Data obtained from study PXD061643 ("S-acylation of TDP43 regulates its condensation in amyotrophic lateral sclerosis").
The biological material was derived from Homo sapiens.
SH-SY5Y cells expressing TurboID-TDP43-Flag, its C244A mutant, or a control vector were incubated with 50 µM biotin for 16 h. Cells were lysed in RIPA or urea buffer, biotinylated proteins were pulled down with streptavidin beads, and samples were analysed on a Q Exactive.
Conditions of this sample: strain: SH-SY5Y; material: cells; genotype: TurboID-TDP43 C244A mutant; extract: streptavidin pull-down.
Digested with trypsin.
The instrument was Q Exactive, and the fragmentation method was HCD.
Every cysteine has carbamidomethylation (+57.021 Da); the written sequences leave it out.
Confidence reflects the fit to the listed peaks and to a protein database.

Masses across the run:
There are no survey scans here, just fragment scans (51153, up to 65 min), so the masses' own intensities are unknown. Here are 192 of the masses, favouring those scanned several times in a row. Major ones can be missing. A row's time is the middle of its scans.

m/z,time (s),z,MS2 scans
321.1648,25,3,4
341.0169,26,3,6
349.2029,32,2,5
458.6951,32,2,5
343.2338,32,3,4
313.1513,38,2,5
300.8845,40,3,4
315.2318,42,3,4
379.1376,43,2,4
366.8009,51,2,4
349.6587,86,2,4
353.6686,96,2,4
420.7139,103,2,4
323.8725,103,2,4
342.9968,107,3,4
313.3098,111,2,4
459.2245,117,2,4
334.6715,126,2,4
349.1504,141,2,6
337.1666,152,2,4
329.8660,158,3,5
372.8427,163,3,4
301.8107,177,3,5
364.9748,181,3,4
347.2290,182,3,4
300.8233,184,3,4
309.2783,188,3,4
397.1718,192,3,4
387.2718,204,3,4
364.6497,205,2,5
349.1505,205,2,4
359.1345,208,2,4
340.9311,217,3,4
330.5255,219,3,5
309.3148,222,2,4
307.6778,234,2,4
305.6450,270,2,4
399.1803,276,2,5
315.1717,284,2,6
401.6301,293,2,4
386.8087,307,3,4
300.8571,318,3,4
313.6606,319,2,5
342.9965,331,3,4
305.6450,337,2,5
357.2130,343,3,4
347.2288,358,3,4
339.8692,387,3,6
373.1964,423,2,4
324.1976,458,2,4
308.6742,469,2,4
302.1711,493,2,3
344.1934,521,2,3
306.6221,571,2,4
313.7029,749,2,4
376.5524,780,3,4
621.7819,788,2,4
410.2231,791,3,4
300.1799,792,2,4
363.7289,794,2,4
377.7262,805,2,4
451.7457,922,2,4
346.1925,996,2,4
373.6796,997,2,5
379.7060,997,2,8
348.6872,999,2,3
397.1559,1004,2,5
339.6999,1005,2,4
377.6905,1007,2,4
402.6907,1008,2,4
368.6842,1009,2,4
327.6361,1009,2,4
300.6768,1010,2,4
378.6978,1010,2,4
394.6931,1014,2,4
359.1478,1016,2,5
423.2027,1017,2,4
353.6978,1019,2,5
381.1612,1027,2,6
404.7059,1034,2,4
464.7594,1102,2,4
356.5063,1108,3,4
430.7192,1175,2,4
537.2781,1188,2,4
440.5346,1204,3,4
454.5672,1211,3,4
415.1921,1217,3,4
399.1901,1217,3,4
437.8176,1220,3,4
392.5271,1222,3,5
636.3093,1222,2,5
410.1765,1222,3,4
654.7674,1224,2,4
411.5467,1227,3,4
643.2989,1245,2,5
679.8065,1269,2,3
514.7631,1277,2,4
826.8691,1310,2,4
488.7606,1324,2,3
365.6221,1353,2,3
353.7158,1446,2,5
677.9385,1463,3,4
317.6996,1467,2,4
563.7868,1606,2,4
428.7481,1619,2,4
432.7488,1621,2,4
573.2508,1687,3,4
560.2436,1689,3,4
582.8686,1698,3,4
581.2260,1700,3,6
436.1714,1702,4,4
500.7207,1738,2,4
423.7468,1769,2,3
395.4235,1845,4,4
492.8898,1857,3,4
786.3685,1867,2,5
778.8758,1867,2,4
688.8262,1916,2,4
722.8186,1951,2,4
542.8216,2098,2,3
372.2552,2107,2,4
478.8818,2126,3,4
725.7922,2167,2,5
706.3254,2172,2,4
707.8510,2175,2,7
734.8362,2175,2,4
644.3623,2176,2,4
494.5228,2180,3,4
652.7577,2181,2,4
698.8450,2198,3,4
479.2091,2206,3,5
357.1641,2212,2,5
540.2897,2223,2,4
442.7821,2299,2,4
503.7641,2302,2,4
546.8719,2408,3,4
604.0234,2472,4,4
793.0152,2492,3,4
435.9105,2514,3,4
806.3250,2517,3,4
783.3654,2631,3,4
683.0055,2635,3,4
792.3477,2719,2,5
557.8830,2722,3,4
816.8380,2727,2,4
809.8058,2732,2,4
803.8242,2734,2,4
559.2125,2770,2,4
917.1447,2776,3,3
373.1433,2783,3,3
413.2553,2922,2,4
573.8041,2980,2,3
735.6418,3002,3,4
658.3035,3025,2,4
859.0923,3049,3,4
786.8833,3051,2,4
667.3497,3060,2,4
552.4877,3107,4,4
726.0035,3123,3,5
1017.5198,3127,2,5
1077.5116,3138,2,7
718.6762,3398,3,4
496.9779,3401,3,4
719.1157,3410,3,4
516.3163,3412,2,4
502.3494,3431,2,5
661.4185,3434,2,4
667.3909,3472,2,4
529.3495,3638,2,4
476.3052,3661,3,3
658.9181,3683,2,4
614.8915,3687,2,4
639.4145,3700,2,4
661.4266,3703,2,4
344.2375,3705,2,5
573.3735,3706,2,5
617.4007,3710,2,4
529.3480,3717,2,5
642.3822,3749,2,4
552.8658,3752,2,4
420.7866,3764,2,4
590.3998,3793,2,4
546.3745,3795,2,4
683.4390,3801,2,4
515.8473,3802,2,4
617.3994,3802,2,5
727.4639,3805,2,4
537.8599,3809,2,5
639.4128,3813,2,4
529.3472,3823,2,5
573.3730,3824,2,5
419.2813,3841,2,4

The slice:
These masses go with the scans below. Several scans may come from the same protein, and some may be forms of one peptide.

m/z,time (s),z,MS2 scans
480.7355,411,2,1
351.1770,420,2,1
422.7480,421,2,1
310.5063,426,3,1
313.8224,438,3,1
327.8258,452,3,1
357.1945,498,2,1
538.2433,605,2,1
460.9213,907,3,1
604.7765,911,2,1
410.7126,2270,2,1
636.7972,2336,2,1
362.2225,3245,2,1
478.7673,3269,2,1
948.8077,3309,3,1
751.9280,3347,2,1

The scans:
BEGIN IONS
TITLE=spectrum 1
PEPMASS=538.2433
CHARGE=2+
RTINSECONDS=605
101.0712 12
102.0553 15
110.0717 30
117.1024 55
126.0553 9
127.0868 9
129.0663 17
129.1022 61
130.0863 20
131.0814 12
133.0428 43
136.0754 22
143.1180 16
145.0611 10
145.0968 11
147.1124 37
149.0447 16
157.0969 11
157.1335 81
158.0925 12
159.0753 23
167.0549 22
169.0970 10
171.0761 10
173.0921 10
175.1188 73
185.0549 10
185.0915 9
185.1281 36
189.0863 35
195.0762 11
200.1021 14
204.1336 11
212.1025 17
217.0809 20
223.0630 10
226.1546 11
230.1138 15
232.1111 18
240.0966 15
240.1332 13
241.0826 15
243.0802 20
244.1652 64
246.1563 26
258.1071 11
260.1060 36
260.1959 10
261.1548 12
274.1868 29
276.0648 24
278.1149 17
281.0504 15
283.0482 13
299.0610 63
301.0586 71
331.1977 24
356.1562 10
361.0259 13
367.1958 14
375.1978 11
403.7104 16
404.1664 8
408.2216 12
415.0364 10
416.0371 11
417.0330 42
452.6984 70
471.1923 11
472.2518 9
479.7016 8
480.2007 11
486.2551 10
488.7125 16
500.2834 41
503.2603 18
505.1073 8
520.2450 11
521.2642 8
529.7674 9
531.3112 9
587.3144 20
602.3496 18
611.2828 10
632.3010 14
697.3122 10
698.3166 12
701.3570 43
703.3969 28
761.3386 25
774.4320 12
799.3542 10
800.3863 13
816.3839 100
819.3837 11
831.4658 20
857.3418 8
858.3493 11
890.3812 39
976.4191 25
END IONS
Top hit: VCDNSPEVR
Confidence in the match: high, 99%
Source protein: Importin-5 (IPO5, O00410)
Peak identities:
y7: 816.3839
y1: 175.1188
y6: 701.3570
Imm-C(cam): 133.0428
y4: 500.2834
b2: 260.1060
y2: 274.1868
y8: 976.4191
y5: 587.3144
a2: 232.1111
y8 2+: 488.7125
Imm-E: 102.0553
y1-NH3: 158.0925
y8-NH3 2+: 480.2007
y7-NH3: 799.3542
y8-H2O 2+: 479.7016

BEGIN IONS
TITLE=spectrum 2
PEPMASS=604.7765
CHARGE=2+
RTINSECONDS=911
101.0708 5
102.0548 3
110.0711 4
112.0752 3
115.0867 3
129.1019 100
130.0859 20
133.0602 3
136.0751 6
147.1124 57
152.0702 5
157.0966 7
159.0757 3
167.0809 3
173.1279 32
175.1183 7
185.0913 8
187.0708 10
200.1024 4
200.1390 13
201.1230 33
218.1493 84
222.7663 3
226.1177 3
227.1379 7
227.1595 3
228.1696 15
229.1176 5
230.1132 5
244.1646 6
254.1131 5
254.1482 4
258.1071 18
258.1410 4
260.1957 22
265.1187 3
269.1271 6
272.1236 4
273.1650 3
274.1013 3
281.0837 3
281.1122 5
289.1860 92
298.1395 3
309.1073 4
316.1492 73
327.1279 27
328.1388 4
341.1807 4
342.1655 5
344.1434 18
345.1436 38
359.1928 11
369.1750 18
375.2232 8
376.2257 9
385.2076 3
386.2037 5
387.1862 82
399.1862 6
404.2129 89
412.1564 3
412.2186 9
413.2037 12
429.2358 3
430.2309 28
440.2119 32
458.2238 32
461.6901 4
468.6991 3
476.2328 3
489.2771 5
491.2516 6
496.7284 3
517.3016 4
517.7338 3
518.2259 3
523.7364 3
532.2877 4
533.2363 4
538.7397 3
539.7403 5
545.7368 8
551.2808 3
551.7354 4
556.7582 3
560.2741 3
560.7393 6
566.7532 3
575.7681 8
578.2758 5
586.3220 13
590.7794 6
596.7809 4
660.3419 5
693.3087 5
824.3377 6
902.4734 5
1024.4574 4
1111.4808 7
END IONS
Top hit: PSSLMDSSQEK
Confidence in the match: high, 99%
Source protein: Regulation of nuclear pre-mRNA domain-containing protein 2 (RPRD2, Q5VT52)
Peak identities:
y1-H2O: 129.1019
y3: 404.2129
y3-NH3: 387.1862
y1: 147.1124
y1-NH3: 130.0859
b2: 185.0913
y10: 1111.4808
a2: 157.0966
y7: 824.3377
y3-H2O: 386.2037
y6: 693.3087
Imm-Q: 101.0708
y5: 578.2758
b3-H2O: 254.1131
b3: 272.1236
y9: 1024.4574
y2-H2O: 258.1410
b2-H2O: 167.0809
b4: 385.2076
Imm-E: 102.0548

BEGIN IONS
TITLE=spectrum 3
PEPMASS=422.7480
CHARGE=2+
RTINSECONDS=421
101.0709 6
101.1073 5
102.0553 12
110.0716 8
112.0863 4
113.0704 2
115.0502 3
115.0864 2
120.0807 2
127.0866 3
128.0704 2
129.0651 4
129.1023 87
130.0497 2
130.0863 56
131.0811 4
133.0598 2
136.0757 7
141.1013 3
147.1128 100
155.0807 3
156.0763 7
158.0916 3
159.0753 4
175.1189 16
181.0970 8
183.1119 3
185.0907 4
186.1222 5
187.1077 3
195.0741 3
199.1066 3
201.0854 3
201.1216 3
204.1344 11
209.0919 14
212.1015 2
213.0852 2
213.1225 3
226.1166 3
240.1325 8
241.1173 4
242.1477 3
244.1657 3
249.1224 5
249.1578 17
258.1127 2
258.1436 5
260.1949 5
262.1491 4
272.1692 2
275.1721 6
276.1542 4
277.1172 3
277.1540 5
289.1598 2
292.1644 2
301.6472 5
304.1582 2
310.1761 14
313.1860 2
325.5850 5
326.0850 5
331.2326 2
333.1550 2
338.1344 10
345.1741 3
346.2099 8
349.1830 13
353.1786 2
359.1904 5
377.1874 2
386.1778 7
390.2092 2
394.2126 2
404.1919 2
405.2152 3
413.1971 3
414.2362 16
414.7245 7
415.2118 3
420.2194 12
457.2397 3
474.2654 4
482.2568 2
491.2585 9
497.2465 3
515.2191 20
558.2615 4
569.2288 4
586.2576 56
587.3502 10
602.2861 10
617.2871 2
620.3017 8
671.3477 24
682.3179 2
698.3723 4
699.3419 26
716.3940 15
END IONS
Top hit: KELQAAGK
Confidence in the match: high, 99%
Source protein: Glucose-6-phosphate isomerase (GPI, P06744)
Peak identities:
y1: 147.1128
y1-H2O: 129.1023
y1-NH3: 130.0863
parent-NH3 2+: 414.2362
y7: 716.3940
Imm-E: 102.0553
y2: 204.1344
y6: 587.3502
y4: 346.2099
b2-H2O: 240.1325
y3: 275.1721
Imm-Q: 101.0709
b5-NH3 2+: 277.1540
y2-H2O: 186.1222
b2: 258.1436
a1: 101.1073
b7: 698.3723
y5: 474.2654
b2-NH3: 241.1173
y2-NH3: 187.1077
y5-NH3: 457.2397
int(LQA): 313.1860
b4-NH3: 482.2568

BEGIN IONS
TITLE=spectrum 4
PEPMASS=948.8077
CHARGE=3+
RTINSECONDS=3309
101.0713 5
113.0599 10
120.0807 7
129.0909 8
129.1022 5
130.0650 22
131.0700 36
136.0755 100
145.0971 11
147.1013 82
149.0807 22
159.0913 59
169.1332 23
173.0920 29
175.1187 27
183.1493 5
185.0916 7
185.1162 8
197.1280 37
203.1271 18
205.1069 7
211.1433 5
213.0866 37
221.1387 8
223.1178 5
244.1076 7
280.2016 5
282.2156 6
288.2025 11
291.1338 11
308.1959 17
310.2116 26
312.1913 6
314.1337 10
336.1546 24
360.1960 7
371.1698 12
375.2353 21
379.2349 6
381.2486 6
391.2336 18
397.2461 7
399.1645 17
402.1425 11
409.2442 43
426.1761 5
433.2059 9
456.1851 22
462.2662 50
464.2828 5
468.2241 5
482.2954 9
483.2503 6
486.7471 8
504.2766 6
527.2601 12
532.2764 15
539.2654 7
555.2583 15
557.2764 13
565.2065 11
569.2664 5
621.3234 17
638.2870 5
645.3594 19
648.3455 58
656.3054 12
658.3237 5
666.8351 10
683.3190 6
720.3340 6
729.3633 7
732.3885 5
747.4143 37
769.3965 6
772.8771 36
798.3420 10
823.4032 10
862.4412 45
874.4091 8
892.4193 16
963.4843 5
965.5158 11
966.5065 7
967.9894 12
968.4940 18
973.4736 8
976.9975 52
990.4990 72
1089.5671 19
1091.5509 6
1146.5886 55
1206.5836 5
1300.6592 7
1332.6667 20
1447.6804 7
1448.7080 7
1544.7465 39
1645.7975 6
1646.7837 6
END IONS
Top hit: TAYPVISCPPLTPDWGVQDVWSSLR
Confidence in the match: high, 99%
Source protein: Bifunctional phosphoribosylaminoimidazole carboxylase/phosphoribosylaminoimidazole succinocarboxamide synthetase (PAICS, P22234)
Peak identities:
Imm-Y: 136.0755
y8: 990.4990
Imm-W: 159.0913
y5: 648.3455
y10: 1146.5886
y17 2+: 976.9975
y4: 462.2662
y7: 862.4412
int(PPLT): 409.2442
y13: 1544.7465
int(PV): 197.1280
y6: 747.4143
int(PD): 213.0866
y13 2+: 772.8771
b2: 173.0920
y1: 175.1187
int(PVI): 310.2116
b3: 336.1546
int(PV-CO): 169.1332
int(PDWG): 456.1851
y3: 375.2353
y11: 1332.6667
b6: 645.3594
y9: 1089.5671
y17-H2O 2+ 13C: 968.4940
int(PPLTPD): 621.3234
int(PDW): 399.1645
int(PPL): 308.1959
b8: 892.4193
int(PDWGV): 555.2583
b5: 532.2764
int(PVISC): 557.2764
y17-H2O 2+: 967.9894
a2: 145.0971
y2: 288.2025
y14 2+: 823.4032
y11 2+: 666.8351
int(TPD): 314.1337
b4: 433.2059
y8-NH3: 973.4736
b8-H2O: 874.4091
y8-H2O 2+: 486.7471
int(WG): 244.1076
int(PVIS): 397.2461
int(PD-CO): 185.0916
b12: 1300.6592
int(PLT): 312.1913
y14: 1645.7975
int(PL-CO): 183.1493
int(PL): 211.1433
Imm-Q: 101.0713
int(CPPL): 468.2241
y11-NH3 2+: 658.3237
b7: 732.3885

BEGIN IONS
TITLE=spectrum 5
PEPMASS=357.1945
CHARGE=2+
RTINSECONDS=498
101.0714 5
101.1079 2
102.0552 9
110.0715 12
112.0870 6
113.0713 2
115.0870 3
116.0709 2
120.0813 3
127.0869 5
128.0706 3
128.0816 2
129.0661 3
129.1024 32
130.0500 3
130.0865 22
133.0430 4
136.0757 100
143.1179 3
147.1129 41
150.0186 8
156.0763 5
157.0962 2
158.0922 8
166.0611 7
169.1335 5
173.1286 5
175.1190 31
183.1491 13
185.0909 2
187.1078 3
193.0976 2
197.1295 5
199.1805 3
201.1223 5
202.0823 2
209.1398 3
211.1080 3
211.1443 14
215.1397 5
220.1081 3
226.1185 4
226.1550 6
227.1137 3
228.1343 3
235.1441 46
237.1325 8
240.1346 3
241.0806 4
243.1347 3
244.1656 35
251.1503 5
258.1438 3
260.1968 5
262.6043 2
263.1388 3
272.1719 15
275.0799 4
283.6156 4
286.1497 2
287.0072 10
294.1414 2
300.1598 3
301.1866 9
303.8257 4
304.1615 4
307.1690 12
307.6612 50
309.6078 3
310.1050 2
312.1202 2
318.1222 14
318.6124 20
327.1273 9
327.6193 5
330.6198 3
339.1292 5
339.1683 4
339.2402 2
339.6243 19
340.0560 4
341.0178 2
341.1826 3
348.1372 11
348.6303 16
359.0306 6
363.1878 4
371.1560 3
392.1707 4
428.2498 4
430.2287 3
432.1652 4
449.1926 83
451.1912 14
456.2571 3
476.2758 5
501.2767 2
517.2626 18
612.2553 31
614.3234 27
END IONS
Top hit: VPSEGPK
Confidence in the match: high, 99%
Source protein: BAG family molecular chaperone regulator 3 (BAG3, O95817)
Peak identities:
y6 2+: 307.6612
y1: 147.1129
y2: 244.1656
y1-H2O: 129.1024
y1-NH3: 130.0865
y5: 517.2626
y3: 301.1866
Imm-E: 102.0552
y2-H2O: 226.1550
b2: 197.1295
a2: 169.1335
int(PSEG): 371.1560
y4: 430.2287
Imm-K: 101.1079

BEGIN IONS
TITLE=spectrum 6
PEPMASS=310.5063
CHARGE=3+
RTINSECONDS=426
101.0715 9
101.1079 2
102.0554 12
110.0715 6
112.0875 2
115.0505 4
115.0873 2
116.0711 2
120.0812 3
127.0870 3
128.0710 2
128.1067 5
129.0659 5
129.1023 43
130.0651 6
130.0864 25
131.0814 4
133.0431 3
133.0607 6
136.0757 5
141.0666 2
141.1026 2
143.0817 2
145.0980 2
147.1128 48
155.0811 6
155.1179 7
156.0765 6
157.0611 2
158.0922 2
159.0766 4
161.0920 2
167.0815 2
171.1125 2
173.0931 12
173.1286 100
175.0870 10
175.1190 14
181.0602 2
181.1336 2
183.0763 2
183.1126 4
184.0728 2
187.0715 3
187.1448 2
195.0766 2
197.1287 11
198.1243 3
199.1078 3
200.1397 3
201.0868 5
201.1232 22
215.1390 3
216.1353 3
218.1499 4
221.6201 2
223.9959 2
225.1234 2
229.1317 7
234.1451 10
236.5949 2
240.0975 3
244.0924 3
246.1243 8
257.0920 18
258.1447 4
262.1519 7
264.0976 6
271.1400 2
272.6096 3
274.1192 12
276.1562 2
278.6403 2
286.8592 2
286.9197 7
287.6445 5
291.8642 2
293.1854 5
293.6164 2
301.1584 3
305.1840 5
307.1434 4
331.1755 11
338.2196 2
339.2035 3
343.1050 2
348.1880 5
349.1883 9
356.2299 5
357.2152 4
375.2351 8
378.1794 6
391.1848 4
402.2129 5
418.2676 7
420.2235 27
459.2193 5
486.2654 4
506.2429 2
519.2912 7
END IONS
Top hit: KINPENSK
Confidence in the match: fairly high, 90%
Source protein: Nuclear migration protein nudC (NUDC, Q9Y266)
Peak identities:
y1: 147.1128
y1-H2O: 129.1023
y1-NH3: 130.0864
Imm-E: 102.0554
y2: 234.1451
y4-H2O: 459.2193
y5 2+: 287.6445
y3: 348.1880
b3: 356.2299
y2-H2O: 216.1353
b3-NH3: 339.2035
a1: 101.1079
b3-H2O: 338.2196
y5-H2O 2+: 278.6403

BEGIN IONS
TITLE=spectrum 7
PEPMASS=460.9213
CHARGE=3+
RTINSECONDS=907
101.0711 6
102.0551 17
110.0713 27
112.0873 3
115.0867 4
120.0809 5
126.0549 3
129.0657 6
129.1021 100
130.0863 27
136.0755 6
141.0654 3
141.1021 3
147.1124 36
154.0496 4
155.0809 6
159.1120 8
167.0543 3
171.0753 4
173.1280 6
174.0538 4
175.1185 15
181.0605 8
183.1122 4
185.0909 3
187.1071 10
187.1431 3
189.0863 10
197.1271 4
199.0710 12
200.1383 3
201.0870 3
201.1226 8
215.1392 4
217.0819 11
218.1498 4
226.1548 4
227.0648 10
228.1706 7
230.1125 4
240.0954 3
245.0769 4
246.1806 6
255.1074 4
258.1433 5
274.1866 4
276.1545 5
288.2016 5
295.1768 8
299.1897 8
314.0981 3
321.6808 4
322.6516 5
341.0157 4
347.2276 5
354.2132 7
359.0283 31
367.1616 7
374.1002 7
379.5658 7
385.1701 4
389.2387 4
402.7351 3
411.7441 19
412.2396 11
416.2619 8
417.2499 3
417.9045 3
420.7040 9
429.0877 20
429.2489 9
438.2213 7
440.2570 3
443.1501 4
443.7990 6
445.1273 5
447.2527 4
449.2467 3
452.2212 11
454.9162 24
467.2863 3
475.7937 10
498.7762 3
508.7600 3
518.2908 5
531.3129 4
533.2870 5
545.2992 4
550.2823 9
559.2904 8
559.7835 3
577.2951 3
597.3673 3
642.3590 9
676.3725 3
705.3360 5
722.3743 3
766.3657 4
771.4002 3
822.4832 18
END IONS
Top hit: EDSVKPGAHLTVK
Confidence in the match: high, 99%
Source protein: Heterogeneous nuclear ribonucleoprotein A3 (HNRNPA3, P51991)
Peak identities:
y1-H2O: 129.1021
y1: 147.1124
y1-NH3: 130.0863
Imm-H: 110.0713
parent-H2O 3+: 454.9162
y8 2+: 411.7441
y8: 822.4832
a1: 102.0551
a2: 217.0819
b9-H2O 2+: 452.2212
y9 2+: 475.7937
b2-H2O: 227.0648
y5 2+: 299.1897
b11-H2O 2+: 559.2904
y11 3+: 379.5658
y7-H2O 2+: 354.2132
y2-H2O: 228.1706
y2: 246.1806
y3: 347.2276
b8-H2O: 766.3657
b2: 245.0769
y12 3+: 417.9045
b3-H2O: 314.0981
b10-H2O 2+: 508.7600
y5: 597.3673
b11-NH3 2+: 559.7835
y8-H2O 2+: 402.7351
y9-NH3 2+: 467.2863

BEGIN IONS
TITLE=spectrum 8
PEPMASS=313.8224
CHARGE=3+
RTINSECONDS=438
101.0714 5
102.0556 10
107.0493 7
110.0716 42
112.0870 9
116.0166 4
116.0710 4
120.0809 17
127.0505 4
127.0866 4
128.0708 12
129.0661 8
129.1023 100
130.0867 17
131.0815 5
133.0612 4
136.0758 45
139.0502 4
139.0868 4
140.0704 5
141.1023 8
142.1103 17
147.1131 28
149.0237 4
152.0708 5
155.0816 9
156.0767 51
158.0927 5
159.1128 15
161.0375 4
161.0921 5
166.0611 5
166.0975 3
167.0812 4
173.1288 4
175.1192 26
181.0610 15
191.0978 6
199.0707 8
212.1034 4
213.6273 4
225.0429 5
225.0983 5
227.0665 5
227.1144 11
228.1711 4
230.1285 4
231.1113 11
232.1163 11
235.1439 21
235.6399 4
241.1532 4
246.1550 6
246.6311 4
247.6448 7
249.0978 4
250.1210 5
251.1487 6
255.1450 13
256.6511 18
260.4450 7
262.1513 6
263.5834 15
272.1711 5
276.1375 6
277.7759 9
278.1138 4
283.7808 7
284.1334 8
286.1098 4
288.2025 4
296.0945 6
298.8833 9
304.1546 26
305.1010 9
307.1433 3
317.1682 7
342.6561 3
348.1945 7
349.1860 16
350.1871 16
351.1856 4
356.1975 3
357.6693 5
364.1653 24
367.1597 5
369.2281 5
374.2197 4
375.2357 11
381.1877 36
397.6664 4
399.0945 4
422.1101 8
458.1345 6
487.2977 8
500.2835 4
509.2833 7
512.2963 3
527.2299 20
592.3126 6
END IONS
Against scan 7, this peptide measures about 441.30 Da lighter. Shifted by that mass, divided by the ion's charge: that scan's y8 to 381.1877 (y4 here), y8 2+ to 191.0978 (y4 2+ here), y9 2+ to 255.1450 (y5 2+ here).
Top hit: EDSVKPGAH
Confidence in the match: high, 99%
Source protein: Heterogeneous nuclear ribonucleoprotein A3 (HNRNPA3, P51991)
Peak identities:
y1: 156.0767
Imm-H: 110.0716
y4: 381.1877
y5 2+: 255.1450
y2: 227.1144
a1: 102.0556
y3: 284.1334
y7 2+: 348.1945
y5: 509.2833
y4 2+: 191.0978
b2-H2O: 227.0665
y5-NH3 2+: 246.6311

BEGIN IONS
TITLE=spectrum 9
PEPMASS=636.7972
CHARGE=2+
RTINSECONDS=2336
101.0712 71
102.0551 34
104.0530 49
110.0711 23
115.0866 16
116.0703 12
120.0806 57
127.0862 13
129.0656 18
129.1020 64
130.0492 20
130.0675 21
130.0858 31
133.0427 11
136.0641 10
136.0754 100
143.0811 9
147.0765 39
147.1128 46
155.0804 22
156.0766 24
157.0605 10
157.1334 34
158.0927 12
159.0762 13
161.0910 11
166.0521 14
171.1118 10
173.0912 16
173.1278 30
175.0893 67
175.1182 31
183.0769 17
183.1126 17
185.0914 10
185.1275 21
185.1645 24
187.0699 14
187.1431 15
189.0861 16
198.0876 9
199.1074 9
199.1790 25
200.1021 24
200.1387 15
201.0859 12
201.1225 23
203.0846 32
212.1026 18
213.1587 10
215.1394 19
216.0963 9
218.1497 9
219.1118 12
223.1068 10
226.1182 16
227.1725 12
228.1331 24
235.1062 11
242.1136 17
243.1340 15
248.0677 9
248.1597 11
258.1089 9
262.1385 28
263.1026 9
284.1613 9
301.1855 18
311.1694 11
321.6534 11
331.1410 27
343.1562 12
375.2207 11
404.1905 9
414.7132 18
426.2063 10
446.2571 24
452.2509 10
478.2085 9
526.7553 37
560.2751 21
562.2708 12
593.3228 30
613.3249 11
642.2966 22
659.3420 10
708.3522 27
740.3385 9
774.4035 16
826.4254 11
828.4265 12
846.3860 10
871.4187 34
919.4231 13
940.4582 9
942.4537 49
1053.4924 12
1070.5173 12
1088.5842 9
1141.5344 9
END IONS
Top hit: MAQAYDFALDK
Confidence in the match: fairly high, 90%
Source protein: Cleavage stimulation factor subunit 3 (CSTF3, Q12996)
Peak identities:
Imm-Y: 136.0754
Imm-Q: 101.0712
a2: 175.0893
y1-H2O: 129.1020
Imm-F: 120.0806
y8: 942.4537
Imm-M: 104.0530
y1: 147.1128
y9-H2O 2+: 526.7553
y7: 871.4187
b2: 203.0846
y1-NH3: 130.0858
y5: 593.3228
y2: 262.1385
y6: 708.3522
b3: 331.1410
y4: 446.2571
y9: 1070.5173
y10-H2O 2+: 562.2708
y9-NH3: 1053.4924
y3: 375.2207
y10: 1141.5344

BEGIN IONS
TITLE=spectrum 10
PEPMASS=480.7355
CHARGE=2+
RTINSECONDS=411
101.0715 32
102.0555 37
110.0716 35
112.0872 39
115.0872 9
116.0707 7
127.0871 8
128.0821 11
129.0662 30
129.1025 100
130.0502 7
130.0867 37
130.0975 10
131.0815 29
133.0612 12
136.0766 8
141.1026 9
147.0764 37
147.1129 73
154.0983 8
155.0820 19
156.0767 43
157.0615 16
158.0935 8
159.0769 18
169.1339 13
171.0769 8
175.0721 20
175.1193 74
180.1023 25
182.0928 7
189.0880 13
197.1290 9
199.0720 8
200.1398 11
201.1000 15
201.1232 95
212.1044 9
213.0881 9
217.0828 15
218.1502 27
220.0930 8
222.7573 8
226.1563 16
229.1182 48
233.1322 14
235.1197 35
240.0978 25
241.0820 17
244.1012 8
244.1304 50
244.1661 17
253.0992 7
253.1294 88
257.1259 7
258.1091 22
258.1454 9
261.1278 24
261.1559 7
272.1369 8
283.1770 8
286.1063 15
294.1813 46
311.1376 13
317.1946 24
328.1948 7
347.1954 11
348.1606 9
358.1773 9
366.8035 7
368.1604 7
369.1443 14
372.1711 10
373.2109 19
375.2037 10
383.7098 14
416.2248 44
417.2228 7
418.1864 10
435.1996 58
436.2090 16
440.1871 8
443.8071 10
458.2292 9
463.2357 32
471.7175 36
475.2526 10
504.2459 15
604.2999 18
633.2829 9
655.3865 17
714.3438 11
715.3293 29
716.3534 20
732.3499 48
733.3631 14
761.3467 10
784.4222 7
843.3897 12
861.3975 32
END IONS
Top hit: VEQEQEAK
Confidence in the match: high, 99%
Source protein: Ran-binding protein 3 (RANBP3, Q9H6Z4)
Peak identities:
y1-H2O: 129.1025
a2: 201.1232
y1: 147.1129
b2: 229.1182
y6: 732.3499
Imm-E: 102.0555
y1-NH3: 130.0867
Imm-Q: 101.0715
y7: 861.3975
y6-NH3: 715.3293
y2: 218.1502
y5: 604.2999
y7-H2O: 843.3897
y2-H2O: 200.1398
y3: 347.1954
y6-H2O: 714.3438
y4: 475.2526
y4-NH3: 458.2292

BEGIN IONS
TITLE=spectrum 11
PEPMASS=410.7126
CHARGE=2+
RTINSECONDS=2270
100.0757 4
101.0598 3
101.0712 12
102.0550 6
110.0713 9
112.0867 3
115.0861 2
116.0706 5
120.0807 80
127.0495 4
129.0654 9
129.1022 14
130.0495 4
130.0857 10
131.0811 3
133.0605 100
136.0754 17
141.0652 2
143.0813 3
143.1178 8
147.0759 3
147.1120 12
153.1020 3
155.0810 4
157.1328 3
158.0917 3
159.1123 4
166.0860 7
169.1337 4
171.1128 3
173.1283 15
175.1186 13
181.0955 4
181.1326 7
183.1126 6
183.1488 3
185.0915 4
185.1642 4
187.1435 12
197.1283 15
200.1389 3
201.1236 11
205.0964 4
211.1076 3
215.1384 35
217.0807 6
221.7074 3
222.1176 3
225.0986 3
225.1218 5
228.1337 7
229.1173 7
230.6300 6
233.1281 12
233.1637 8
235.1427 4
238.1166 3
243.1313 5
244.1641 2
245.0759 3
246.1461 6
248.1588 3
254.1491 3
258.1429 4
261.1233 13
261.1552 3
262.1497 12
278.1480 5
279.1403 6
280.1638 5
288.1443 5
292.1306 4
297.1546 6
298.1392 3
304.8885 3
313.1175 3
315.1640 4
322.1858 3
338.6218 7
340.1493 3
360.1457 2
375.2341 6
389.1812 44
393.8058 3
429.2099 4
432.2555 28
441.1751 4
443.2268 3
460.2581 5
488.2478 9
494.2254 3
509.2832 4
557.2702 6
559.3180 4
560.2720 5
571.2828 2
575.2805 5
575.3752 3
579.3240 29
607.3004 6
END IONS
Top hit: VTNGTSNK
Confidence in the match: fairly high, 90%
Source protein: BTB/POZ domain-containing protein 8 (BTBD8, Q5XKL5)
Peak identities:
a2: 173.1283
y1-H2O: 129.1022
y1: 147.1120
b2: 201.1236
y1-NH3: 130.0857
y5-H2O: 488.2478
b3-H2O: 297.1546
b2-H2O: 183.1126
y4 2+: 225.1218
b6: 560.2720
b3: 315.1640
b3-NH3: 298.1392
y2: 261.1552

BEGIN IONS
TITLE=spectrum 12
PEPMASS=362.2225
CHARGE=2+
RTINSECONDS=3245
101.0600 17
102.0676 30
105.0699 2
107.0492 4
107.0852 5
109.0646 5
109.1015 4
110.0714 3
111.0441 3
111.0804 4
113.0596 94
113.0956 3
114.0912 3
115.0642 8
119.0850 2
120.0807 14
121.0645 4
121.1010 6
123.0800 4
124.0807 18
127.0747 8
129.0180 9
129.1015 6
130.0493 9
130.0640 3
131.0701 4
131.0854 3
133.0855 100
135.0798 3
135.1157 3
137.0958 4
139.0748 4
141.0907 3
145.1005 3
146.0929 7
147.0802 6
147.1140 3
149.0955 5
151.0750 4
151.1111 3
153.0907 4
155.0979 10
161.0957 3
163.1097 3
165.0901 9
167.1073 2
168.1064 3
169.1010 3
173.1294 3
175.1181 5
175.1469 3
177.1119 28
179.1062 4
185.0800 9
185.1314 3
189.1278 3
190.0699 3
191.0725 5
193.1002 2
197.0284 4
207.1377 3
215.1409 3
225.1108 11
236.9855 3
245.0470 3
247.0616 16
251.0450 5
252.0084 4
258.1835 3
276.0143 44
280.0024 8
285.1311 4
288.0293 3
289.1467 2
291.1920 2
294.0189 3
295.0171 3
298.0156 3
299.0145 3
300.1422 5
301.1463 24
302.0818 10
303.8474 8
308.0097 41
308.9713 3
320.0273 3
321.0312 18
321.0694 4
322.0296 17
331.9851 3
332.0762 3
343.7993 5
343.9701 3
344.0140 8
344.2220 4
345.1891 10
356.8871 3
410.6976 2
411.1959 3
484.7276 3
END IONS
Top hit: no confident match

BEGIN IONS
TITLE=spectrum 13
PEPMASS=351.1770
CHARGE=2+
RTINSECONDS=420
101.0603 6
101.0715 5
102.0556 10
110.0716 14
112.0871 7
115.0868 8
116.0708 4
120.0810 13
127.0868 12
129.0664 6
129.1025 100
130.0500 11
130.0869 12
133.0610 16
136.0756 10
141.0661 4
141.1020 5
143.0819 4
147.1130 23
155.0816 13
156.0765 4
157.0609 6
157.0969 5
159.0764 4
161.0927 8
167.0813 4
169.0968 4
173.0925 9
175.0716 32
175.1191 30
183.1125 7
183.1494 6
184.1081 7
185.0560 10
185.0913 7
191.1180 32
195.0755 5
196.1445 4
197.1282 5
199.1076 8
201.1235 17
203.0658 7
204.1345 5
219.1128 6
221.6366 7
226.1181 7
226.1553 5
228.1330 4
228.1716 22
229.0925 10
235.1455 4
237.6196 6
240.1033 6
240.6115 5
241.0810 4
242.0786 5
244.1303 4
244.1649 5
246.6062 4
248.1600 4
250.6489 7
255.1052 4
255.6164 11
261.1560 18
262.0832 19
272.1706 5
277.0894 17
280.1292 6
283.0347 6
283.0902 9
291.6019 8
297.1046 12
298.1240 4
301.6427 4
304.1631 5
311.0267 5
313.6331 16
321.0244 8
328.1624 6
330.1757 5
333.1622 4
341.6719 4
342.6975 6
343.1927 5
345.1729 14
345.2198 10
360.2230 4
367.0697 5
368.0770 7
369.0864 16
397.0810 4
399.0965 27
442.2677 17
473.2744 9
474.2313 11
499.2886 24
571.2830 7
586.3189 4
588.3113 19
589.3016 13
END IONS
Top hit: DSGPPTK
Confidence in the match: high, 99%
Source protein: Nuclear ubiquitous casein and cyclin-dependent kinase substrate 1 (NUCKS1, Q9H1E3)
Peak identities:
y1-H2O: 129.1025
a2: 175.0716
y5: 499.2886
y1: 147.1130
y4: 442.2677
y1-NH3: 130.0869
b2-H2O: 185.0560
b2: 203.0658
y4 2+: 221.6366
b3-H2O: 242.0786
y6: 586.3189
y2: 248.1600

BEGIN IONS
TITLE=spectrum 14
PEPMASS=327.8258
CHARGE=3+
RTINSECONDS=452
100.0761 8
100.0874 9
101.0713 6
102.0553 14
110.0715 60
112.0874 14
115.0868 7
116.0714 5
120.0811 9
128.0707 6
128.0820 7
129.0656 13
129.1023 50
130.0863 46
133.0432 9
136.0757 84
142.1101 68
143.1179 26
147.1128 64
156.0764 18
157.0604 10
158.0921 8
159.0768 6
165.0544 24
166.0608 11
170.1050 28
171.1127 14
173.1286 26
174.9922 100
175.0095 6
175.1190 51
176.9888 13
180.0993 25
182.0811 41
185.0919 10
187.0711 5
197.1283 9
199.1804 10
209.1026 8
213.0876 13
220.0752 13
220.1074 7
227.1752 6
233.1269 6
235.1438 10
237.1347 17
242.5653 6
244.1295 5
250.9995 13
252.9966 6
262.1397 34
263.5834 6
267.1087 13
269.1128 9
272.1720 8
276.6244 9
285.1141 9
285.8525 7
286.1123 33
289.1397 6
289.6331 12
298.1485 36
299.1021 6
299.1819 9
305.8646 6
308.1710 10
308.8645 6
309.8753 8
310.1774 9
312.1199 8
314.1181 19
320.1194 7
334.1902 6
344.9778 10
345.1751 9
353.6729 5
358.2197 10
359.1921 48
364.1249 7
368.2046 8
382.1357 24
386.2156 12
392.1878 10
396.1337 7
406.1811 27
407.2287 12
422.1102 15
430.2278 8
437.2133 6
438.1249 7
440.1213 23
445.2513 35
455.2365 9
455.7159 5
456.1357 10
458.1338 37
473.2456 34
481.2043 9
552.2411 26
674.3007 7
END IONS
Top hit: AVHEDAPDK
Confidence in the match: high, 99%
Source protein: Protein phosphatase methylesterase 1 (PPME1, Q9Y570)
Peak identities:
y1: 147.1128
Imm-H: 110.0715
y1-H2O: 129.1023
y3: 359.1921
y1-NH3: 130.0863
y2: 262.1397
y7 2+: 406.1811
a2: 143.1179
b5: 552.2411
y3 2+: 180.0993
int(HED): 382.1357
b2: 171.1127
Imm-E: 102.0553
b3: 308.1710
int(VHED): 481.2043
b5 2+: 276.6244
y4: 430.2278
int(HED-H2O): 364.1249
y6: 674.3007
b4: 437.2133
y2-H2O: 244.1295
y8 2+: 455.7159

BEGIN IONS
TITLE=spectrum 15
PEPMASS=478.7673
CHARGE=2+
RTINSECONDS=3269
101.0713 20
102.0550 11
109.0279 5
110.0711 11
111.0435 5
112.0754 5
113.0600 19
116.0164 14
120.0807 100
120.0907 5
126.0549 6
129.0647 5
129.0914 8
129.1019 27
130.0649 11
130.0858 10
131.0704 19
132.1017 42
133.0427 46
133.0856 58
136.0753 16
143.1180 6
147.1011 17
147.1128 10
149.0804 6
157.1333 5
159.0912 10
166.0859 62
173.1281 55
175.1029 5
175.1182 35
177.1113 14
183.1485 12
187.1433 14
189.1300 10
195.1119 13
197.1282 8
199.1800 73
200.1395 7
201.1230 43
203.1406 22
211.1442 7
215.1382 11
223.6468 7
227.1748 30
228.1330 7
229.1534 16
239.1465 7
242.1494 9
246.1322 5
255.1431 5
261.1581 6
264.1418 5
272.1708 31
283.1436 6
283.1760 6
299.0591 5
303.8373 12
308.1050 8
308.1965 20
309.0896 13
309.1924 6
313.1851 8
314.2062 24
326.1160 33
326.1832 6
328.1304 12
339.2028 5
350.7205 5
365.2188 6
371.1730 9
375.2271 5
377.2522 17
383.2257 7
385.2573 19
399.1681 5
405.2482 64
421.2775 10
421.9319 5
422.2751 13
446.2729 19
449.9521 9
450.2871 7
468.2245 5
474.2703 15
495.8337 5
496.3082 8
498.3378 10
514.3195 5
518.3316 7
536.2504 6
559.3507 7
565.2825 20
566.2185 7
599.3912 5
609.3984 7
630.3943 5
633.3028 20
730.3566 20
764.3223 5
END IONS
Top hit: LLPPPICF
Confidence in the match: high, 99%
Source protein: Cleavage stimulation factor subunit 3 (CSTF3, Q12996)
Peak identities:
Imm-F: 120.0807
a2: 199.1800
int(LPPP): 405.2482
y1: 166.0859
Imm-C(cam): 133.0427
y2: 326.1160
b2: 227.1748
int(LPP): 308.1965
y5: 633.3028
y6: 730.3566
b4: 421.2775
int(PIC): 371.1730
y2-H2O: 308.1050
b5: 518.3316
y4: 536.2504
int(PPIC): 468.2245

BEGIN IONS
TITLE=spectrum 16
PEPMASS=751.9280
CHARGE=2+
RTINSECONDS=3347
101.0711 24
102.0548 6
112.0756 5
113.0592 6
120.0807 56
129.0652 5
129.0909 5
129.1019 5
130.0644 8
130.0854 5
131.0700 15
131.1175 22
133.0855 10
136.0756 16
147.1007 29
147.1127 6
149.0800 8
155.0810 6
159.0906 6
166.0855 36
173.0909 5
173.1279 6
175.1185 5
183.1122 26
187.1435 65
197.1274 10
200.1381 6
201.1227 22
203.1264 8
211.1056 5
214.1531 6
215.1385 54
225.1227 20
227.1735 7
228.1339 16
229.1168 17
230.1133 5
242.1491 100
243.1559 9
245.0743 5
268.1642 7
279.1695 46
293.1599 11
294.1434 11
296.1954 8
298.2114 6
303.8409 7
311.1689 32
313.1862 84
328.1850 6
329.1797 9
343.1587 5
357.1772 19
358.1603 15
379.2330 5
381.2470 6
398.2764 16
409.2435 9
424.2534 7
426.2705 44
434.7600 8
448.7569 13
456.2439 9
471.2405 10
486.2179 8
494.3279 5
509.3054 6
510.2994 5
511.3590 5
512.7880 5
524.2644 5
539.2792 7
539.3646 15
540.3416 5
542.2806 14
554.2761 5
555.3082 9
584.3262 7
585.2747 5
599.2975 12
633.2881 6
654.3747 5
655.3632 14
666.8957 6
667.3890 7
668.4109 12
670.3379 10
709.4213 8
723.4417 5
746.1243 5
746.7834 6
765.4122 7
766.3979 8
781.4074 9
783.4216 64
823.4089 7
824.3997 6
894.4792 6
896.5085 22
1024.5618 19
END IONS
Top hit: LQAILEDIQVTLF
Confidence in the match: high, 99%
Source protein: Bifunctional glutamate/proline--tRNA ligase (EPRS1, P07814)
Peak identities:
b2: 242.1491
b3: 313.1862
b7: 783.4216
Imm-F: 120.0807
y2: 279.1695
b4: 426.2705
y1: 166.0855
int(QVT-H2O): 311.1689
Imm-Q: 101.0711
b8: 896.5085
b2-NH3: 225.1227
b9: 1024.5618
int(DIQ): 357.1772
a4: 398.2764
int(LED): 358.1603
int(ILED): 471.2405
int(DIQV): 456.2439
int(QVT): 329.1797
b4-NH3: 409.2435
int(EDIQ): 486.2179
b7-NH3: 766.3979
b7-H2O: 765.4122
a2: 214.1531
Imm-E: 102.0548
int(AIL): 298.2114

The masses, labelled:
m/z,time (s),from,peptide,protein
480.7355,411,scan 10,VEQEQEAK,RANBP3
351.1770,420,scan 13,DSGPPTK,NUCKS1
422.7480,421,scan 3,KELQAAGK,GPI
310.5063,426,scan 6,KINPENSK,NUDC
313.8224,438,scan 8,EDSVKPGAH,HNRNPA3
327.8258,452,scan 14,AVHEDAPDK,PPME1
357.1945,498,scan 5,VPSEGPK,BAG3
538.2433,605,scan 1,VCDNSPEVR,IPO5
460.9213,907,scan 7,EDSVKPGAHLTVK,HNRNPA3
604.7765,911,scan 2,PSSLMDSSQEK,RPRD2
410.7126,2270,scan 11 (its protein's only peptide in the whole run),VTNGTSNK,BTBD8 (rests on one peptide)
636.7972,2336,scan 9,MAQAYDFALDK,CSTF3
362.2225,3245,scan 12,not assigned,-
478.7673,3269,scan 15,LLPPPICF,CSTF3
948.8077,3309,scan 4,TAYPVISCPPLTPDWGVQDVWSSLR,PAICS
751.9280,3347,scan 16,LQAILEDIQVTLF,EPRS1

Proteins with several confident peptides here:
- Scans 7 and 8: 2 peptides of Heterogeneous nuclear ribonucleoprotein A3 (HNRNPA3, P51991). These scans cover residues 114-126 of its 378 residues.
- Scans 9 and 15: 2 peptides of Cleavage stimulation factor subunit 3 (CSTF3, Q12996). These scans cover residues 122-132 and 622-629 of its 717 residues.